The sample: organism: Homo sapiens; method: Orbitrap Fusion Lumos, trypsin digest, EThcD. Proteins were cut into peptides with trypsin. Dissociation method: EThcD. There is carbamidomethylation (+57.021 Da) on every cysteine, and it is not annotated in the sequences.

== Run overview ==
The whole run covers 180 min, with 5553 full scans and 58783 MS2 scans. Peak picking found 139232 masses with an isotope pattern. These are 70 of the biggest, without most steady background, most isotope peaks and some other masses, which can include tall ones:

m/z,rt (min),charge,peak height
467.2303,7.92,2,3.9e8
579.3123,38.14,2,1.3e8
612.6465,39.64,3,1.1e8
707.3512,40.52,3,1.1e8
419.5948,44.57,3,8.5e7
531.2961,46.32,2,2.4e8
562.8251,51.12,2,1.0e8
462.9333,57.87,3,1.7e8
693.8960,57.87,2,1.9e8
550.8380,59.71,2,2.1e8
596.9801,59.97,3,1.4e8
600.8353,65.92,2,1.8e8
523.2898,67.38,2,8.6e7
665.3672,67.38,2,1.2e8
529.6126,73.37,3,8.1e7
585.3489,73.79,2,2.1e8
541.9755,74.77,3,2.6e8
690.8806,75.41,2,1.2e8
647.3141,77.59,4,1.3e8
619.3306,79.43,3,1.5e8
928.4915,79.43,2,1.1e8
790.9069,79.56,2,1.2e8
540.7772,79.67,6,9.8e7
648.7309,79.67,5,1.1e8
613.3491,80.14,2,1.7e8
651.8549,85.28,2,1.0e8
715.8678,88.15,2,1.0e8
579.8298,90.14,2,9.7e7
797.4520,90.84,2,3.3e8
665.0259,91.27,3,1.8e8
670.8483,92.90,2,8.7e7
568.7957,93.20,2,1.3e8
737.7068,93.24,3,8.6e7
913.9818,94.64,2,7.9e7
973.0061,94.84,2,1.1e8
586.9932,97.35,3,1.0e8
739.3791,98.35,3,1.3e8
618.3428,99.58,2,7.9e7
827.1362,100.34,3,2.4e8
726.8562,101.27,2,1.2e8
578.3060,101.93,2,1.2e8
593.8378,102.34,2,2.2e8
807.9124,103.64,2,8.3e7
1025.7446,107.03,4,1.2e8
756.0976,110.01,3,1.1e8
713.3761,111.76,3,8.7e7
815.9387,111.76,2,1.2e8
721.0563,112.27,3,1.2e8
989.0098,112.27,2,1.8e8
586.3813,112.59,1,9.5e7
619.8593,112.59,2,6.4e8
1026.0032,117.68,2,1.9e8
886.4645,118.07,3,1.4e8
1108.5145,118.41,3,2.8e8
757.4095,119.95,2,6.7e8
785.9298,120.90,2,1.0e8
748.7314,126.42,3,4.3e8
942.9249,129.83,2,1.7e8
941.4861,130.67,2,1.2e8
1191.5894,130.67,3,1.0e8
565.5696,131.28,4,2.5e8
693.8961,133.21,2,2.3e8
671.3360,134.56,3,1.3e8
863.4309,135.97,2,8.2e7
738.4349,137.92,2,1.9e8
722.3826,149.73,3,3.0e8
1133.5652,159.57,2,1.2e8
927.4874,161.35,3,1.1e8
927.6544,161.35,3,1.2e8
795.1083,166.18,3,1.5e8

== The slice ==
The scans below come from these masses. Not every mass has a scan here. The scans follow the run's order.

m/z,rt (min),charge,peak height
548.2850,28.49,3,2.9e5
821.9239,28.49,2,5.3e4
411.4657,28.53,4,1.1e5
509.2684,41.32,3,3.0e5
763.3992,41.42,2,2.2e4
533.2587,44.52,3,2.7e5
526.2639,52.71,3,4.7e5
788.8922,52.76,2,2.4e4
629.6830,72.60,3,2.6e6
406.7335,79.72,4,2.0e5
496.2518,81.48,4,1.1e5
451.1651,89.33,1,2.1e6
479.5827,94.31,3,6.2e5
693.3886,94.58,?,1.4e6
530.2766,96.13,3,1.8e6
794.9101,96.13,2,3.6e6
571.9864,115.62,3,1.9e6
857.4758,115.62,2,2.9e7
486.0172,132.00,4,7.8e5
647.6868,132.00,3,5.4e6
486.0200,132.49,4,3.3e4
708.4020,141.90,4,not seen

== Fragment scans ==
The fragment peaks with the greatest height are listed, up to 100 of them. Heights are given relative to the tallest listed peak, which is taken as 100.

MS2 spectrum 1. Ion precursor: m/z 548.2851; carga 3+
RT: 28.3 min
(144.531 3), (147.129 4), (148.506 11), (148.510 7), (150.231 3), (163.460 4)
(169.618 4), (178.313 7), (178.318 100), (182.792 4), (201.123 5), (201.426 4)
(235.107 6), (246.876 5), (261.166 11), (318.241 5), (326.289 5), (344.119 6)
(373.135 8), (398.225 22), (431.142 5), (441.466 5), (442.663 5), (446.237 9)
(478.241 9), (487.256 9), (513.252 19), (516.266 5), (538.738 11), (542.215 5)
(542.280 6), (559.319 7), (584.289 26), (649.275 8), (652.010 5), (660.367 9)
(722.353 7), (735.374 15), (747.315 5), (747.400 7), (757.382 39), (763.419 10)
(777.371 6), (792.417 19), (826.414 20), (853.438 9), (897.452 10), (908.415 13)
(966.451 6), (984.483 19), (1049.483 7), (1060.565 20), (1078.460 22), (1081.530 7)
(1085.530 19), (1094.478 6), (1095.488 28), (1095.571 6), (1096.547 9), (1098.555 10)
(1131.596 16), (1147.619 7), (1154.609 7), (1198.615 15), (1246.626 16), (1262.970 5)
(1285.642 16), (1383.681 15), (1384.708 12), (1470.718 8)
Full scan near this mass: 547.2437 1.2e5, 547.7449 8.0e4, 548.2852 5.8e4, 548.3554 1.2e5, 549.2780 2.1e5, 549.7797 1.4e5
Explained peaks: {"201.123": "int LS", "261.166": "c2", "398.225": "c3", "446.237": "z4", "513.252": "c4", "542.280": "p-H2O+++", "559.319": "z5", "584.289": "c5", "660.367": "z6", "747.400": "z7", "757.382": "c14++", "763.419": "y7", "826.414": "c7", "897.452": "c8", "984.483": "c9", "1060.565": "z10", "1085.530": "c10", "1131.596": "z11", "1147.619": "y11", "1198.615": "c11", "1246.626": "z12", "1285.642": "c12", "1383.681": "z13", "1384.708": "c13", "1470.718": "z14"}
Best match: RSHDALEASTLSVEK
Certainty: very high, 99%

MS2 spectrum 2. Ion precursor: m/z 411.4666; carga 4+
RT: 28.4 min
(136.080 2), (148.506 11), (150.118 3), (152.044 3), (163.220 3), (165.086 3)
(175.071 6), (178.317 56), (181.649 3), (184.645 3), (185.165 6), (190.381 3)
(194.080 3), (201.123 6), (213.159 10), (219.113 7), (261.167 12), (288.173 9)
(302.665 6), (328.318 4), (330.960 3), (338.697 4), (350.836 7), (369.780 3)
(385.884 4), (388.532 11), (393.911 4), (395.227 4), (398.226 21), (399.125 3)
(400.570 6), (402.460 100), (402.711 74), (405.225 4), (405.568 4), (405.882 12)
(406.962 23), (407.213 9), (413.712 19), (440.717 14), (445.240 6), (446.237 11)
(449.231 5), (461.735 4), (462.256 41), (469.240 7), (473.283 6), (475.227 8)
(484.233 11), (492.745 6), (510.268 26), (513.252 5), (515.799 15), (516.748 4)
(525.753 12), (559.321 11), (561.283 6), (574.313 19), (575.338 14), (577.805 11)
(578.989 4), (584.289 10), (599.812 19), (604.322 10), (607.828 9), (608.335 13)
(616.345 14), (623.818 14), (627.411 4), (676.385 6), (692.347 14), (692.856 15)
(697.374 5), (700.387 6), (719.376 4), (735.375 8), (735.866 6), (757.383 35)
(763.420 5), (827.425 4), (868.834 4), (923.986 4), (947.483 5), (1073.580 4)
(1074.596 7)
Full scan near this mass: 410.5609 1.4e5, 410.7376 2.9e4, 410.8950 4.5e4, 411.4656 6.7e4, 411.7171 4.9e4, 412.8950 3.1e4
The same neutral mass as scan 1, at another charge and at about the same time. Recurring here: scan 1's c2, c3, c4, c5, c14++, y7, z4 and z5.
Explained peaks: {"201.123": "int LS", "261.167": "c2", "288.173": "y5++", "338.697": "y6++", "398.226": "c3", "406.962": "p-H2O++++", "407.213": "p-H2O++++ 13C", "413.712": "c7++", "440.717": "b8++", "446.237": "z4", "449.231": "c8++", "462.256": "y4", "475.227": "b9-H2O++", "484.233": "b9++", "492.745": "c9++", "513.252": "c4", "525.753": "b10-H2O++", "559.321": "z5", "574.313": "y11++", "575.338": "y5", "584.289": "c5", "599.812": "c11++", "623.818": "z12++", "676.385": "y6", "692.347": "z13++", "692.856": "c13++", "697.374": "c6", "735.866": "z14++", "757.383": "c14++", "763.420": "y7", "947.483": "z9"}
Best match: RSHDALEASTLSVEK
Certainty: very high, 99%

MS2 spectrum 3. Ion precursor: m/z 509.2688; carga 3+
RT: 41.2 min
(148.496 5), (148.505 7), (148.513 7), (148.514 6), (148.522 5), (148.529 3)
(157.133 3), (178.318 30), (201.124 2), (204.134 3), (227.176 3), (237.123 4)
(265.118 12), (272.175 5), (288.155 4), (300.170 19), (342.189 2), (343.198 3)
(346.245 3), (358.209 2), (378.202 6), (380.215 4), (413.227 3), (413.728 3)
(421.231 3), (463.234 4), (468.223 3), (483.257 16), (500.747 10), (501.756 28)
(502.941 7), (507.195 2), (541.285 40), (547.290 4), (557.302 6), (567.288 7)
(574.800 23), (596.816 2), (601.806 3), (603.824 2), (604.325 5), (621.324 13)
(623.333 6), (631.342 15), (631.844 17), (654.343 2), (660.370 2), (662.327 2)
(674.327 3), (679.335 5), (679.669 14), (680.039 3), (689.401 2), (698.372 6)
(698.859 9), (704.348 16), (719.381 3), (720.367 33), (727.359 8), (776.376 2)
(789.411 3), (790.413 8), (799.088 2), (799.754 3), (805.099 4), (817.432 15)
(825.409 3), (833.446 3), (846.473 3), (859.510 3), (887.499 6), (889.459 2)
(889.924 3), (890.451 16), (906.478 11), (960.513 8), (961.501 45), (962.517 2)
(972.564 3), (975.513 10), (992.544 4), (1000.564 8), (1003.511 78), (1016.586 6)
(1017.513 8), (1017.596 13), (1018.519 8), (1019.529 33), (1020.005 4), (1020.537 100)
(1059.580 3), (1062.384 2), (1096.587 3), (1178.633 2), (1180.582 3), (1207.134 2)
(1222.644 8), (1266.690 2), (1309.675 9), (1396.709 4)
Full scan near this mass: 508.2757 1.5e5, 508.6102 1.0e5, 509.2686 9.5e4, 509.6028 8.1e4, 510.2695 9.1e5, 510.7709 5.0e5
Explained peaks: {"237.123": "a2", "265.118": "b2", "378.202": "b3", "421.231": "y11+++", "468.223": "z4", "567.288": "z5", "574.800": "y10++", "621.324": "c5", "623.333": "z11++", "631.342": "y11++", "631.844": "y11++ 13C", "679.335": "y6-H2O", "698.859": "c12++", "846.473": "c7", "906.478": "z8", "960.513": "c8", "1059.580": "c9", "1222.644": "c10", "1309.675": "c11", "1396.709": "c12"}
Best match: TYLPEKPNVYSSK
Certainty: very high, 99%

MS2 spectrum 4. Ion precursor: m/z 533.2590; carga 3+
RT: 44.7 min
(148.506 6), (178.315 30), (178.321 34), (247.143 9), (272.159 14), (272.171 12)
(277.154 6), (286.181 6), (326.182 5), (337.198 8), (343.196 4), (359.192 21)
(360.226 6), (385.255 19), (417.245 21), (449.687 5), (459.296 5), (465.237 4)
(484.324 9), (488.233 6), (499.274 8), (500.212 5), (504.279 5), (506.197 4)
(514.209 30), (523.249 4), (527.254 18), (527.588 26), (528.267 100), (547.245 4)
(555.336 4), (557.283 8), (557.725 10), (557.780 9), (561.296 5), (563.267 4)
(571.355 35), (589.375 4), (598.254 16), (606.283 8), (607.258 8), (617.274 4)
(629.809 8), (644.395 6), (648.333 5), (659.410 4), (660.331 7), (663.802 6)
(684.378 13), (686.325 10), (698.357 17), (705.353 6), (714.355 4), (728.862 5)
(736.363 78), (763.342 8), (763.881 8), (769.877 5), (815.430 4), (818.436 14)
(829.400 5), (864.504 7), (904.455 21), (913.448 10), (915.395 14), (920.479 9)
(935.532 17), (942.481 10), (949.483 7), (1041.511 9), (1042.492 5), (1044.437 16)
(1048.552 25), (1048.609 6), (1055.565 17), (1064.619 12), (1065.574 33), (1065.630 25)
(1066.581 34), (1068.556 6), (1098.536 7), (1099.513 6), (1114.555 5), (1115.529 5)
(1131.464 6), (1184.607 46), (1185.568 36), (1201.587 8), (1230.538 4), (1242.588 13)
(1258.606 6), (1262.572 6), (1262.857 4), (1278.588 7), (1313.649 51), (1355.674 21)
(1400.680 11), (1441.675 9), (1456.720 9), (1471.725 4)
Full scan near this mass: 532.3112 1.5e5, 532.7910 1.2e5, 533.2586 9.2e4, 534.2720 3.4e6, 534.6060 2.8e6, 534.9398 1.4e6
Explained peaks: {"272.171": "y2", "286.181": "y5++", "337.198": "c2", "385.255": "y3", "449.687": "b7++", "465.237": "y8++", "484.324": "y4", "514.209": "b8++", "527.254": "p-H2O+++", "527.588": "p-H2O+++ 13C", "555.336": "z5", "557.283": "c4", "557.725": "b9++", "571.355": "y5", "598.254": "b10-H2O++", "607.258": "b10++", "663.802": "b11++", "684.378": "z6", "686.325": "c5", "815.430": "y7", "913.448": "z8", "915.395": "c7", "1042.492": "z9", "1044.437": "c8", "1099.513": "z10", "1115.529": "y10", "1131.464": "c9", "1230.538": "c10", "1262.572": "z11", "1278.588": "y11"}
Best match: RYYGENDESVLPR
Certainty: very high, 99%
Likely co-fragmented peptide: VFLVSESQR, charge 2, m/z 532.79; its peaks: b2 247.143, b3 360.226, b4 459.296, y5 606.283, y6 705.353, y7 818.436

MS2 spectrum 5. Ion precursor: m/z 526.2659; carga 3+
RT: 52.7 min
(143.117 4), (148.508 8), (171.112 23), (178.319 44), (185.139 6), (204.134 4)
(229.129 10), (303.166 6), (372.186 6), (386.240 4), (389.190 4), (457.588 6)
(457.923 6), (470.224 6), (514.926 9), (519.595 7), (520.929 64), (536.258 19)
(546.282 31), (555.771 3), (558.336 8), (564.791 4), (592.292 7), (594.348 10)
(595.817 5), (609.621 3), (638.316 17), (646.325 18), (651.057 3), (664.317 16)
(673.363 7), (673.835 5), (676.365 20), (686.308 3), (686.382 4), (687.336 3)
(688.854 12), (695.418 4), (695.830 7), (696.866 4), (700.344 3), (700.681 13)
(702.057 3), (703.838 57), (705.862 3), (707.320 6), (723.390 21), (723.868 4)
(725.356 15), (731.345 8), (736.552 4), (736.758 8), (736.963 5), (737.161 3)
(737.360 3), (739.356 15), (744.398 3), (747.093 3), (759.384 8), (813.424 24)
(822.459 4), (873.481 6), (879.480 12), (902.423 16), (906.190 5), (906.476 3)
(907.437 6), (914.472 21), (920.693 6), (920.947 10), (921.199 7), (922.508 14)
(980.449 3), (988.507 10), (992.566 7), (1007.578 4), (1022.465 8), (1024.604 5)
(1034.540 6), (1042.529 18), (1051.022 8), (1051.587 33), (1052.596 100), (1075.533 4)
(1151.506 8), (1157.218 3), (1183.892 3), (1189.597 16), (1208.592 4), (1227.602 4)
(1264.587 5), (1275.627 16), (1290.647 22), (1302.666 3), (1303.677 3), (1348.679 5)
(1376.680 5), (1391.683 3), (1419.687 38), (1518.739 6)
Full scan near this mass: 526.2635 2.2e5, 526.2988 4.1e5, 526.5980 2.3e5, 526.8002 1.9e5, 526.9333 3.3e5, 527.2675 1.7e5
Explained peaks: {"143.117": "a2", "171.112": "b2", "303.166": "c3", "389.190": "z3", "536.258": "z4", "564.791": "y9++", "638.316": "z10++", "646.325": "y10++", "664.317": "z5", "676.365": "c6", "695.830": "z11++", "703.838": "y11++", "731.345": "z12++", "739.356": "y12++", "813.424": "c7", "902.423": "z7", "914.472": "c8", "1042.529": "c9", "1189.597": "c10", "1275.627": "z10", "1290.647": "c11", "1419.687": "c12"}
Best match: VADYPIHTQFTER
Certainty: very high, 99%

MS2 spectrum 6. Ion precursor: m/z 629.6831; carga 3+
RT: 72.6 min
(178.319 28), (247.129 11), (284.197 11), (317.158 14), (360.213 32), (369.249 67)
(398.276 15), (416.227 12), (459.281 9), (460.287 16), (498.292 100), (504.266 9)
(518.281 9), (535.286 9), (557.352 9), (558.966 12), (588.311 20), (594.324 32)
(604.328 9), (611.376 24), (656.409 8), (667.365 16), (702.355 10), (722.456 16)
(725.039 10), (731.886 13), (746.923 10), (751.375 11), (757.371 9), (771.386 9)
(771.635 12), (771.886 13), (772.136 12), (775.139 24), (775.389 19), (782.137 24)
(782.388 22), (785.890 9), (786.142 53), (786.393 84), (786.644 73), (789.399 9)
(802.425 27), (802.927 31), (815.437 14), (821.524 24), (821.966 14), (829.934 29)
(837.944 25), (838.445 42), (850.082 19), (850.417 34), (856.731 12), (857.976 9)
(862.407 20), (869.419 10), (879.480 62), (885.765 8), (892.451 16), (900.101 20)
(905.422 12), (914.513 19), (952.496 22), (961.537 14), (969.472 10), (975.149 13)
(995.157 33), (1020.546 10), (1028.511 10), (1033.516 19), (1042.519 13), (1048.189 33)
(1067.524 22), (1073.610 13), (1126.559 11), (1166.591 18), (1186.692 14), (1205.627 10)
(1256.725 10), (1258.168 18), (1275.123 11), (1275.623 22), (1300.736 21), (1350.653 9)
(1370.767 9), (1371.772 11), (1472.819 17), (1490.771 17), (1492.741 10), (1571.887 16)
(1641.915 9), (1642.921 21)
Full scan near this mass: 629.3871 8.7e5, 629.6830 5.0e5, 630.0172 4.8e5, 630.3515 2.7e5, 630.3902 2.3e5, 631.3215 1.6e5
Explained peaks: {"247.129": "z2+H", "284.197": "b3", "317.158": "z3", "398.276": "c4", "416.227": "z4", "518.281": "z5+H", "535.286": "y15+++", "558.966": "y16+++", "588.311": "z6", "604.328": "y6", "702.355": "z7", "722.456": "c7", "802.425": "y15++", "802.927": "y15++ 13C", "815.437": "z8", "821.524": "c8", "821.966": "c16++", "829.934": "z16++", "837.944": "y16++", "838.445": "y16++ 13C", "879.480": "c17++", "952.496": "z9", "1067.524": "z10", "1073.610": "c10", "1166.591": "z11", "1186.692": "c11", "1300.736": "c12", "1370.767": "c13-H", "1371.772": "c13", "1472.819": "c14", "1490.771": "z14", "1571.887": "c15", "1641.915": "c16-H", "1642.921": "c16"}
Best match: VLAPQPVVDHINATVADK
Certainty: very high, 99%

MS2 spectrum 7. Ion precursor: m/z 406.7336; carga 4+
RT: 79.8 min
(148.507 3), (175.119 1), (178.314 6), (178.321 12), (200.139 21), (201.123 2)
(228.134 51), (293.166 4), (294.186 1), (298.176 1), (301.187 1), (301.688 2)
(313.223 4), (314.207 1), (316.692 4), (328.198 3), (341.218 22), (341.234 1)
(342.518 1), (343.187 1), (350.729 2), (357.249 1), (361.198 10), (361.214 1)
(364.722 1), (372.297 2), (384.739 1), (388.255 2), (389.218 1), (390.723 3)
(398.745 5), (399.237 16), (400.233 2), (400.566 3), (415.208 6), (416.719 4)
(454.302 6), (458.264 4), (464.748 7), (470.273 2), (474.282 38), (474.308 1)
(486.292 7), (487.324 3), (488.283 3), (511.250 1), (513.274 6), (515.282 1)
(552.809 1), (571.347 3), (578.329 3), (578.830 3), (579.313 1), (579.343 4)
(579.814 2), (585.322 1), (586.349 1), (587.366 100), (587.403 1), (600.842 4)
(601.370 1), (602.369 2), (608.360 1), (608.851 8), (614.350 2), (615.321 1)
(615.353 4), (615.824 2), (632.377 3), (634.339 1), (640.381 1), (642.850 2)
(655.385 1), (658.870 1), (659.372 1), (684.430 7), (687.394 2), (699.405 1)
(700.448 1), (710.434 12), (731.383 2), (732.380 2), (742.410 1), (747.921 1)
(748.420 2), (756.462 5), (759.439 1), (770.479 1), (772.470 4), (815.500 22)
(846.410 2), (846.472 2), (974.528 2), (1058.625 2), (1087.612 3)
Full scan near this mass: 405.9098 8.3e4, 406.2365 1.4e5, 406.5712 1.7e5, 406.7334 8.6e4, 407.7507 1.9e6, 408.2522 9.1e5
Explained peaks: {"341.234": "z3", "342.518": "b9+++", "357.249": "y3", "416.719": "c7++", "464.748": "b8++", "470.273": "z4", "486.292": "y4", "511.250": "c4", "513.274": "b9++", "578.329": "c10++", "578.830": "c10++ 13C", "615.353": "z11++", "634.339": "b11++", "642.850": "c11++", "658.870": "z12++", "659.372": "z12++ 13C", "747.921": "c13++", "748.420": "c13++ 13C"}
Best match: KYSDHIALPIELPK
Certainty: high, 90%

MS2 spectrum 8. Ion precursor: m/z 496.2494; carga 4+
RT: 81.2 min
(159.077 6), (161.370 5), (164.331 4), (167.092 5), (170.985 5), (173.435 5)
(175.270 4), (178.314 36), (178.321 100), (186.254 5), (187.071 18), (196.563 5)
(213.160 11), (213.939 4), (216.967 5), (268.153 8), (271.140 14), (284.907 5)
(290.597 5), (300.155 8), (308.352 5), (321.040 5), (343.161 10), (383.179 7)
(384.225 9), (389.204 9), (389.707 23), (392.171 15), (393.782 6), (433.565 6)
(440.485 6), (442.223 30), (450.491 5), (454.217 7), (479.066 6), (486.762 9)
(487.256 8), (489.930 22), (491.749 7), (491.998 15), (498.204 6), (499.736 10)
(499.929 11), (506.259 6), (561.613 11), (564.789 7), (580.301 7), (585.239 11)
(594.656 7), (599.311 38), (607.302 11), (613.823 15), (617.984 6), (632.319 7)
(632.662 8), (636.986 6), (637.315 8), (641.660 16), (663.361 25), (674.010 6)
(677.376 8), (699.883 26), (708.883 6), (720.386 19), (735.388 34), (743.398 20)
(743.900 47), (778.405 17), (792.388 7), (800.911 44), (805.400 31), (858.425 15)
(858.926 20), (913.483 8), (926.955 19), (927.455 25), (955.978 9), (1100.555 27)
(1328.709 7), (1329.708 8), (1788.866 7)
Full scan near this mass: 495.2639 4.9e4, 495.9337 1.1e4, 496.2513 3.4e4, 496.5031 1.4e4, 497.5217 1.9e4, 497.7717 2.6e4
Explained peaks: {"159.077": "a2", "187.071": "b2", "268.153": "z2", "271.140": "int AQA", "300.155": "b3", "383.179": "z3", "442.223": "z8++", "491.749": "p-H2O++++", "491.998": "p-NH3++++", "498.204": "z4", "499.736": "z9++", "561.613": "y16+++", "585.239": "z5", "599.311": "y17+++", "613.823": "y11++", "636.986": "z18+++", "637.315": "z18+++ 13C", "699.883": "c14++", "743.398": "c15++", "800.911": "c16++", "805.400": "z15++", "858.425": "c17++", "858.926": "c17++ 13C", "926.955": "c18++", "927.455": "c18++ 13C", "1100.555": "c11"}
Best match: GELGEAQAVLDAVKSDDHK
Certainty: very high, 99%

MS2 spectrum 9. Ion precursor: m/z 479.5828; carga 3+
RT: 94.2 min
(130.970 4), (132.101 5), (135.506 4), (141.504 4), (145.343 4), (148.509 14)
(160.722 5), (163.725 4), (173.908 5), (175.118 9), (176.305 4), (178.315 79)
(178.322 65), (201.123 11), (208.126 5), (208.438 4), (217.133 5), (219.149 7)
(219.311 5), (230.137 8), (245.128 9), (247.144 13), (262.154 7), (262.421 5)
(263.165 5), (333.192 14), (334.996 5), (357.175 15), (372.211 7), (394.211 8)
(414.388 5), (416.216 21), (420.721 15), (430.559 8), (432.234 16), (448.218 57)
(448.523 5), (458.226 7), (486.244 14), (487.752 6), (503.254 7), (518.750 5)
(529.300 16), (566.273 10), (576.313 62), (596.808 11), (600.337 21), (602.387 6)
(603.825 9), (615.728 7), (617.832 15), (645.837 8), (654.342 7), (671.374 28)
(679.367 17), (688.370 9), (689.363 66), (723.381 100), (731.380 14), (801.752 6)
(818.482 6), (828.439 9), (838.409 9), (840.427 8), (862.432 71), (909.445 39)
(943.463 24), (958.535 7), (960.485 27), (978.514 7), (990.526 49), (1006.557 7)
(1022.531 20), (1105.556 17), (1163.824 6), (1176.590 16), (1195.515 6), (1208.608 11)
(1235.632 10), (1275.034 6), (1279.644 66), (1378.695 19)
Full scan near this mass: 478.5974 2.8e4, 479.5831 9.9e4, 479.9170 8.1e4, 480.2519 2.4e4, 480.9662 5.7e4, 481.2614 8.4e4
Explained peaks: {"175.118": "y1", "217.133": "a2", "230.137": "z2", "245.128": "b2", "262.154": "c2", "333.192": "c3", "416.216": "z3", "430.559": "y11+++", "432.234": "y3", "448.218": "c4", "503.254": "b9++", "529.300": "z4", "576.313": "c5", "596.808": "y10++", "600.337": "z5", "723.381": "c6", "731.380": "y6", "838.409": "c7", "862.432": "z7", "909.445": "c8", "990.526": "z8", "1022.531": "c9", "1105.556": "z9", "1176.590": "z10", "1208.608": "c10", "1279.644": "c11"}
Best match: FPADKFDALWAR
Certainty: very high, 99%

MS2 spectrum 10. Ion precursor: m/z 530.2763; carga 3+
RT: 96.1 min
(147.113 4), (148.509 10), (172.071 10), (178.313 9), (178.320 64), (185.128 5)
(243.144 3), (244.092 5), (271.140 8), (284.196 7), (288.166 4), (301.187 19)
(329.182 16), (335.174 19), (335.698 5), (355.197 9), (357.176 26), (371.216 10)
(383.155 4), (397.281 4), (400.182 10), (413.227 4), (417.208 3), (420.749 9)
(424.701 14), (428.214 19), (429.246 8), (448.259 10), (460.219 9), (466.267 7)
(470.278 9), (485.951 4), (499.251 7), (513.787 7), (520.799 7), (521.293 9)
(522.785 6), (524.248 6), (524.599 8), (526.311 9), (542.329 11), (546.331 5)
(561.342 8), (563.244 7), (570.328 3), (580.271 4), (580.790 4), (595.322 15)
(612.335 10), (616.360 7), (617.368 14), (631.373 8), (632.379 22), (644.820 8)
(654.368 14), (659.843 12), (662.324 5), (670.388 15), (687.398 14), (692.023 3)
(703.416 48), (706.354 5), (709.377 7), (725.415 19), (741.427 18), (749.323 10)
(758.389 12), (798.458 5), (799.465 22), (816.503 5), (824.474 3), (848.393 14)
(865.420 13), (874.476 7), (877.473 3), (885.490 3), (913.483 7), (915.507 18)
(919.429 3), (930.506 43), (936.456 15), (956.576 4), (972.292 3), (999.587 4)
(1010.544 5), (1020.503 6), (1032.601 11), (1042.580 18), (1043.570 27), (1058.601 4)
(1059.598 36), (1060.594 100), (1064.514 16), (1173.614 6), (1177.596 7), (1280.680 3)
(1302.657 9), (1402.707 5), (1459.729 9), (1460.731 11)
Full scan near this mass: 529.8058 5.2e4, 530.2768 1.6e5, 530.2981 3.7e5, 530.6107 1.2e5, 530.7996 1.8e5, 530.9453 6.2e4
Explained peaks: {"147.113": "y1", "172.071": "b2", "243.144": "a3", "271.140": "b3", "288.166": "c3", "301.187": "y3", "335.698": "y6++", "371.216": "y7++", "383.155": "b4-NH3", "400.182": "b4", "413.227": "z4", "417.208": "c4", "420.749": "y8++", "429.246": "y4", "513.787": "y9++", "524.599": "p-NH3+++", "526.311": "z5", "542.329": "y5", "563.244": "b5", "580.271": "c5", "595.322": "y10++", "654.368": "z6", "659.843": "y11++", "670.388": "y6", "709.377": "y12++", "741.427": "y7", "749.323": "b6", "758.389": "z13++", "824.474": "z8", "848.393": "b7", "865.420": "c7", "919.429": "b8", "936.456": "c8", "1010.544": "z9", "1064.514": "c9", "1173.614": "z10", "1177.596": "c10", "1302.657": "z11", "1402.707": "c12", "1459.729": "c13", "1460.731": "c13 13C"}
Best match: GNVEYWVAQIQPGK
Certainty: very high, 99%
Likely co-fragmented peptide: AGDIAALIGMK, charge 2, m/z 530.30; its peaks: b3 244.092, y3 335.174, b4 357.176, b5 428.214, y4 448.259, b6 499.251, y5 561.342, b7 612.335, y6 632.379, y7 703.416, b8 725.415, y8 816.503, b10 913.483

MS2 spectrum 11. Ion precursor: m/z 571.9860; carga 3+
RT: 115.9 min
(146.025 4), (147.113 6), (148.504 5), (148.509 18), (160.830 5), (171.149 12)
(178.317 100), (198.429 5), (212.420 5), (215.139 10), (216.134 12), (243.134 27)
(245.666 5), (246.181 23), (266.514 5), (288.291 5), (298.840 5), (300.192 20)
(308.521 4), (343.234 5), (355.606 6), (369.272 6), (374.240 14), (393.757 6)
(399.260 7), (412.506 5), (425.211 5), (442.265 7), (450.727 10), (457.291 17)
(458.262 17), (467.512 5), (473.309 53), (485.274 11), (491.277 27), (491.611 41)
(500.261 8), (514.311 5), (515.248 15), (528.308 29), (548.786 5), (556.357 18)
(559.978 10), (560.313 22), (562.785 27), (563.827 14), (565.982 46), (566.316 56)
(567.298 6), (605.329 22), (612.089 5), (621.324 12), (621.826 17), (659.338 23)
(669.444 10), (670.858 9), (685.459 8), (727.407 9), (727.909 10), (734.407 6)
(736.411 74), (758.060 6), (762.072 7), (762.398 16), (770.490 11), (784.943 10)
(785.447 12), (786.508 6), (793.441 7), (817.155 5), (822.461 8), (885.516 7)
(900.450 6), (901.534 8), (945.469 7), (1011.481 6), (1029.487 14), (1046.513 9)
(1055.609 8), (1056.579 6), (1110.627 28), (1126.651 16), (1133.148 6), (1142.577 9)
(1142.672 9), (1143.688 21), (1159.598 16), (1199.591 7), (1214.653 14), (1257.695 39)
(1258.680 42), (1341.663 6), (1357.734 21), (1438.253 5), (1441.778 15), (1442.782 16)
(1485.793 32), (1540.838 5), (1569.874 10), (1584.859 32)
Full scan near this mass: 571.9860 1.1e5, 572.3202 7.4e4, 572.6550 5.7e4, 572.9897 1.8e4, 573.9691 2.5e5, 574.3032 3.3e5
Explained peaks: {"147.113": "y1", "215.139": "a2", "243.134": "b2", "246.181": "y2", "343.234": "y6++", "374.240": "y3", "393.757": "y7++", "442.265": "y8-H2O++", "457.291": "z4", "458.262": "c4", "473.309": "y4", "491.277": "y14+++", "491.611": "y14+++ 13C", "528.308": "y10++", "556.357": "z5", "563.827": "y11++", "565.982": "p-H2O+++", "566.316": "p-H2O+++ 13C", "605.329": "c5", "659.338": "b6", "669.444": "z6", "685.459": "y6", "727.407": "y14-H2O++", "727.909": "y14-H2O++ 13C", "736.411": "y14++", "770.490": "z7", "784.943": "z15++", "785.447": "z15++ 13C", "786.508": "y7", "885.516": "z8", "901.534": "y8", "945.469": "c9", "1011.481": "b10-H2O", "1029.487": "b10", "1046.513": "c10", "1055.609": "y10", "1110.627": "z11", "1126.651": "y11", "1142.577": "b11", "1159.598": "c11", "1257.695": "z12", "1357.734": "c13", "1485.793": "c14", "1584.859": "c15"}
Best match: EIPTFAPGDTIVVQVK
Certainty: very high, 99%

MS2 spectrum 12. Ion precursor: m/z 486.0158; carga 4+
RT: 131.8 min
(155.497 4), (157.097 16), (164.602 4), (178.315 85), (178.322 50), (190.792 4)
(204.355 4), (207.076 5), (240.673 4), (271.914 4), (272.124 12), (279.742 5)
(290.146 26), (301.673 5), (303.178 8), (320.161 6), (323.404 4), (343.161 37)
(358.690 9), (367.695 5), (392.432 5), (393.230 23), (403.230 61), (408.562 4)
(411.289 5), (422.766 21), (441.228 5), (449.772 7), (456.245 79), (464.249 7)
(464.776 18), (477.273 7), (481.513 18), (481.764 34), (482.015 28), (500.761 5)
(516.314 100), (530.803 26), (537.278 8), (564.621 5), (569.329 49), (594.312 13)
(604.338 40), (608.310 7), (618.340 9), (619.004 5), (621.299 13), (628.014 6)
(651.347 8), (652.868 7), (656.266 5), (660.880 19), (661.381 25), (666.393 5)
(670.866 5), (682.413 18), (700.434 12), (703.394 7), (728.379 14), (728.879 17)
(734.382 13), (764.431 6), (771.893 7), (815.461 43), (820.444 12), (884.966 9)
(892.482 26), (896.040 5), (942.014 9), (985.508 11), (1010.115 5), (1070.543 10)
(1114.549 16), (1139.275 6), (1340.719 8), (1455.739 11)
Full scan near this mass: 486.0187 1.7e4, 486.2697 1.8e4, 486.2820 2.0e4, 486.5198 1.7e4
Explained peaks: {"301.673": "z5++", "303.178": "c2", "358.690": "b6-H2O++", "367.695": "b6++", "403.230": "y10+++", "422.766": "y7++", "441.228": "b7++", "481.513": "p-H2O++++", "481.764": "p-NH3++++", "482.015": "p-NH3++++ 13C", "530.803": "y9++", "537.278": "c4", "604.338": "y10++", "621.299": "b5", "652.868": "z11++", "660.880": "y11++", "661.381": "y11++ 13C", "670.866": "c11++", "703.394": "z12++", "728.379": "c12++", "728.879": "c12++ 13C", "734.382": "b6", "771.893": "c13++", "820.444": "z14++", "884.966": "z15++", "892.482": "c15++", "985.508": "c8", "1114.549": "c9", "1340.719": "c11", "1455.739": "c12"}
Best match: RESFTLFSELLDSIKR
Certainty: very high, 99%

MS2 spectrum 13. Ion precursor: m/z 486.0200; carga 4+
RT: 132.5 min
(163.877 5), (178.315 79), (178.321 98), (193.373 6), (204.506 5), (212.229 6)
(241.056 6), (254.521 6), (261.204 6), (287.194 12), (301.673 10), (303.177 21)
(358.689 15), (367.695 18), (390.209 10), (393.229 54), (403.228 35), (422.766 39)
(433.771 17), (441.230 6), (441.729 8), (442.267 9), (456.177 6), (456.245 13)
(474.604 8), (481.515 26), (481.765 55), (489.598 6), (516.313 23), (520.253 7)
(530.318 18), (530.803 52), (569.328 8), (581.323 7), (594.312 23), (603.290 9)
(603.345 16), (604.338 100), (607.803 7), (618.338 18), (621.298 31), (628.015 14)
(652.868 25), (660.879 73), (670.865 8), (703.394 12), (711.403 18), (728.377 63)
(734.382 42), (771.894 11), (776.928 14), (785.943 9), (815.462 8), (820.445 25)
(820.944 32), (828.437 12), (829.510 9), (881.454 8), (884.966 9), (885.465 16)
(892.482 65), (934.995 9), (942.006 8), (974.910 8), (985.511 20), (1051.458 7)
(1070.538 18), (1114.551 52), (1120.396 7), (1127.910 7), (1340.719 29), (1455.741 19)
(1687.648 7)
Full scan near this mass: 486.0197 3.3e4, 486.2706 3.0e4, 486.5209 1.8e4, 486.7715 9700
Same precursor as scan 12. Shared peaks include scan 12's y10++, y10+++, y11++, z5++, z11++, z12++, z14++ and z15++.
Explained peaks: {"287.194": "z2", "301.673": "z5++", "303.177": "c2", "358.689": "b6-H2O++", "367.695": "b6++", "390.209": "c3", "403.228": "y10+++", "422.766": "y7++", "441.230": "b7++", "474.604": "y12+++", "481.515": "p-H2O++++", "481.765": "p-NH3++++", "520.253": "b4", "530.803": "y9++", "603.290": "b5-H2O", "603.345": "z5+H", "604.338": "y10++", "621.298": "b5", "652.868": "z11++", "660.879": "y11++", "670.865": "c11++", "703.394": "z12++", "711.403": "y12++", "728.377": "c12++", "734.382": "b6", "771.894": "c13++", "776.928": "z13++", "820.445": "z14++", "820.944": "z14++ 13C", "828.437": "c14++", "829.510": "z7+H", "881.454": "b7", "884.966": "z15++", "885.465": "z15++ 13C", "892.482": "c15++", "985.511": "c8", "1114.551": "c9", "1340.719": "c11", "1455.741": "c12"}
Best match: RESFTLFSELLDSIKR
Certainty: high, 90%

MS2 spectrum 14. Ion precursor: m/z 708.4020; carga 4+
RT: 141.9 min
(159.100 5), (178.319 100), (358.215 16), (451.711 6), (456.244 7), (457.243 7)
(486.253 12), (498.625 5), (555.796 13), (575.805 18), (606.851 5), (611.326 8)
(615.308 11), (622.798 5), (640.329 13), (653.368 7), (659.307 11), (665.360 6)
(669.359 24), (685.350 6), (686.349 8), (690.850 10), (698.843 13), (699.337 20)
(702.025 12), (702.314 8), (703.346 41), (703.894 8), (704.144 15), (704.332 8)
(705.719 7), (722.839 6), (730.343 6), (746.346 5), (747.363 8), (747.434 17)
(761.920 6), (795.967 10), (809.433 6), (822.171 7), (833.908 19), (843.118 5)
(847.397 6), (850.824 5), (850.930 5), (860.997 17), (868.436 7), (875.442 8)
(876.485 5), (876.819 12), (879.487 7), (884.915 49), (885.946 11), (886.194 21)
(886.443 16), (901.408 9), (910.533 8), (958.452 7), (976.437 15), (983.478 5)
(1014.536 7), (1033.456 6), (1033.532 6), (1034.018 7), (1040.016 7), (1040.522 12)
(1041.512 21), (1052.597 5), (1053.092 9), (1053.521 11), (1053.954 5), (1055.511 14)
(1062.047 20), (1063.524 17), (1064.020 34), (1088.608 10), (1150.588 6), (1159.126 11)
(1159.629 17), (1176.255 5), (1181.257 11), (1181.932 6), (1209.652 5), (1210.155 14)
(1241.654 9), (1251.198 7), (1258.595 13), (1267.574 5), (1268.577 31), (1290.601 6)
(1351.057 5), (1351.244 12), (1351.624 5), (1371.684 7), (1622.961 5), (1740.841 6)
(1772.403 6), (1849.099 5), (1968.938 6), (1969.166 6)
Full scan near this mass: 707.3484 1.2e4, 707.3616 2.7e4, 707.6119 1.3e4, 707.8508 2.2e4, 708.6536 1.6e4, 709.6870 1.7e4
Explained peaks: {"606.851": "y12++", "640.329": "b6", "703.894": "p-H2O++++", "704.144": "p-NH3++++", "747.434": "y15++", "795.967": "z16++", "860.997": "y18++", "1014.536": "c10", "1052.597": "z22++", "1053.092": "z22++ 13C", "1150.588": "b12-NH3", "1241.654": "c13", "1251.198": "z26++"}
Best match: AQNVQVATGQLGGLPALPGTQLNATIIGK
Certainty: high, 90%

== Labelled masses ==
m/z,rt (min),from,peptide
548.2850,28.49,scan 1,RSHDALEASTLSVEK
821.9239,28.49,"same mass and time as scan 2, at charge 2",RSHDALEASTLSVEK
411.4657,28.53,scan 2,RSHDALEASTLSVEK
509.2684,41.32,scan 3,TYLPEKPNVYSSK
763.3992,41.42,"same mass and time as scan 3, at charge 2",TYLPEKPNVYSSK
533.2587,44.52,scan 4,RYYGENDESVLPR
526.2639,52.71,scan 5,VADYPIHTQFTER
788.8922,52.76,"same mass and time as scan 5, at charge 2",VADYPIHTQFTER
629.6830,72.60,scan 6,VLAPQPVVDHINATVADK
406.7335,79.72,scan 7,KYSDHIALPIELPK
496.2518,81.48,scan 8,GELGEAQAVLDAVKSDDHK
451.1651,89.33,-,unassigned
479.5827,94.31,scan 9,FPADKFDALWAR
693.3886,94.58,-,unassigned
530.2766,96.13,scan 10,GNVEYWVAQIQPGK
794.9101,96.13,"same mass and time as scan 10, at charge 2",GNVEYWVAQIQPGK
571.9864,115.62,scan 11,EIPTFAPGDTIVVQVK
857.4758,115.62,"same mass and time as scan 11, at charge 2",EIPTFAPGDTIVVQVK
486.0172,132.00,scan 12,RESFTLFSELLDSIKR
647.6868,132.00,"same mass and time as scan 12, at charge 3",RESFTLFSELLDSIKR
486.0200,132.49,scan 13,RESFTLFSELLDSIKR
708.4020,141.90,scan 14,AQNVQVATGQLGGLPALPGTQLNATIIGK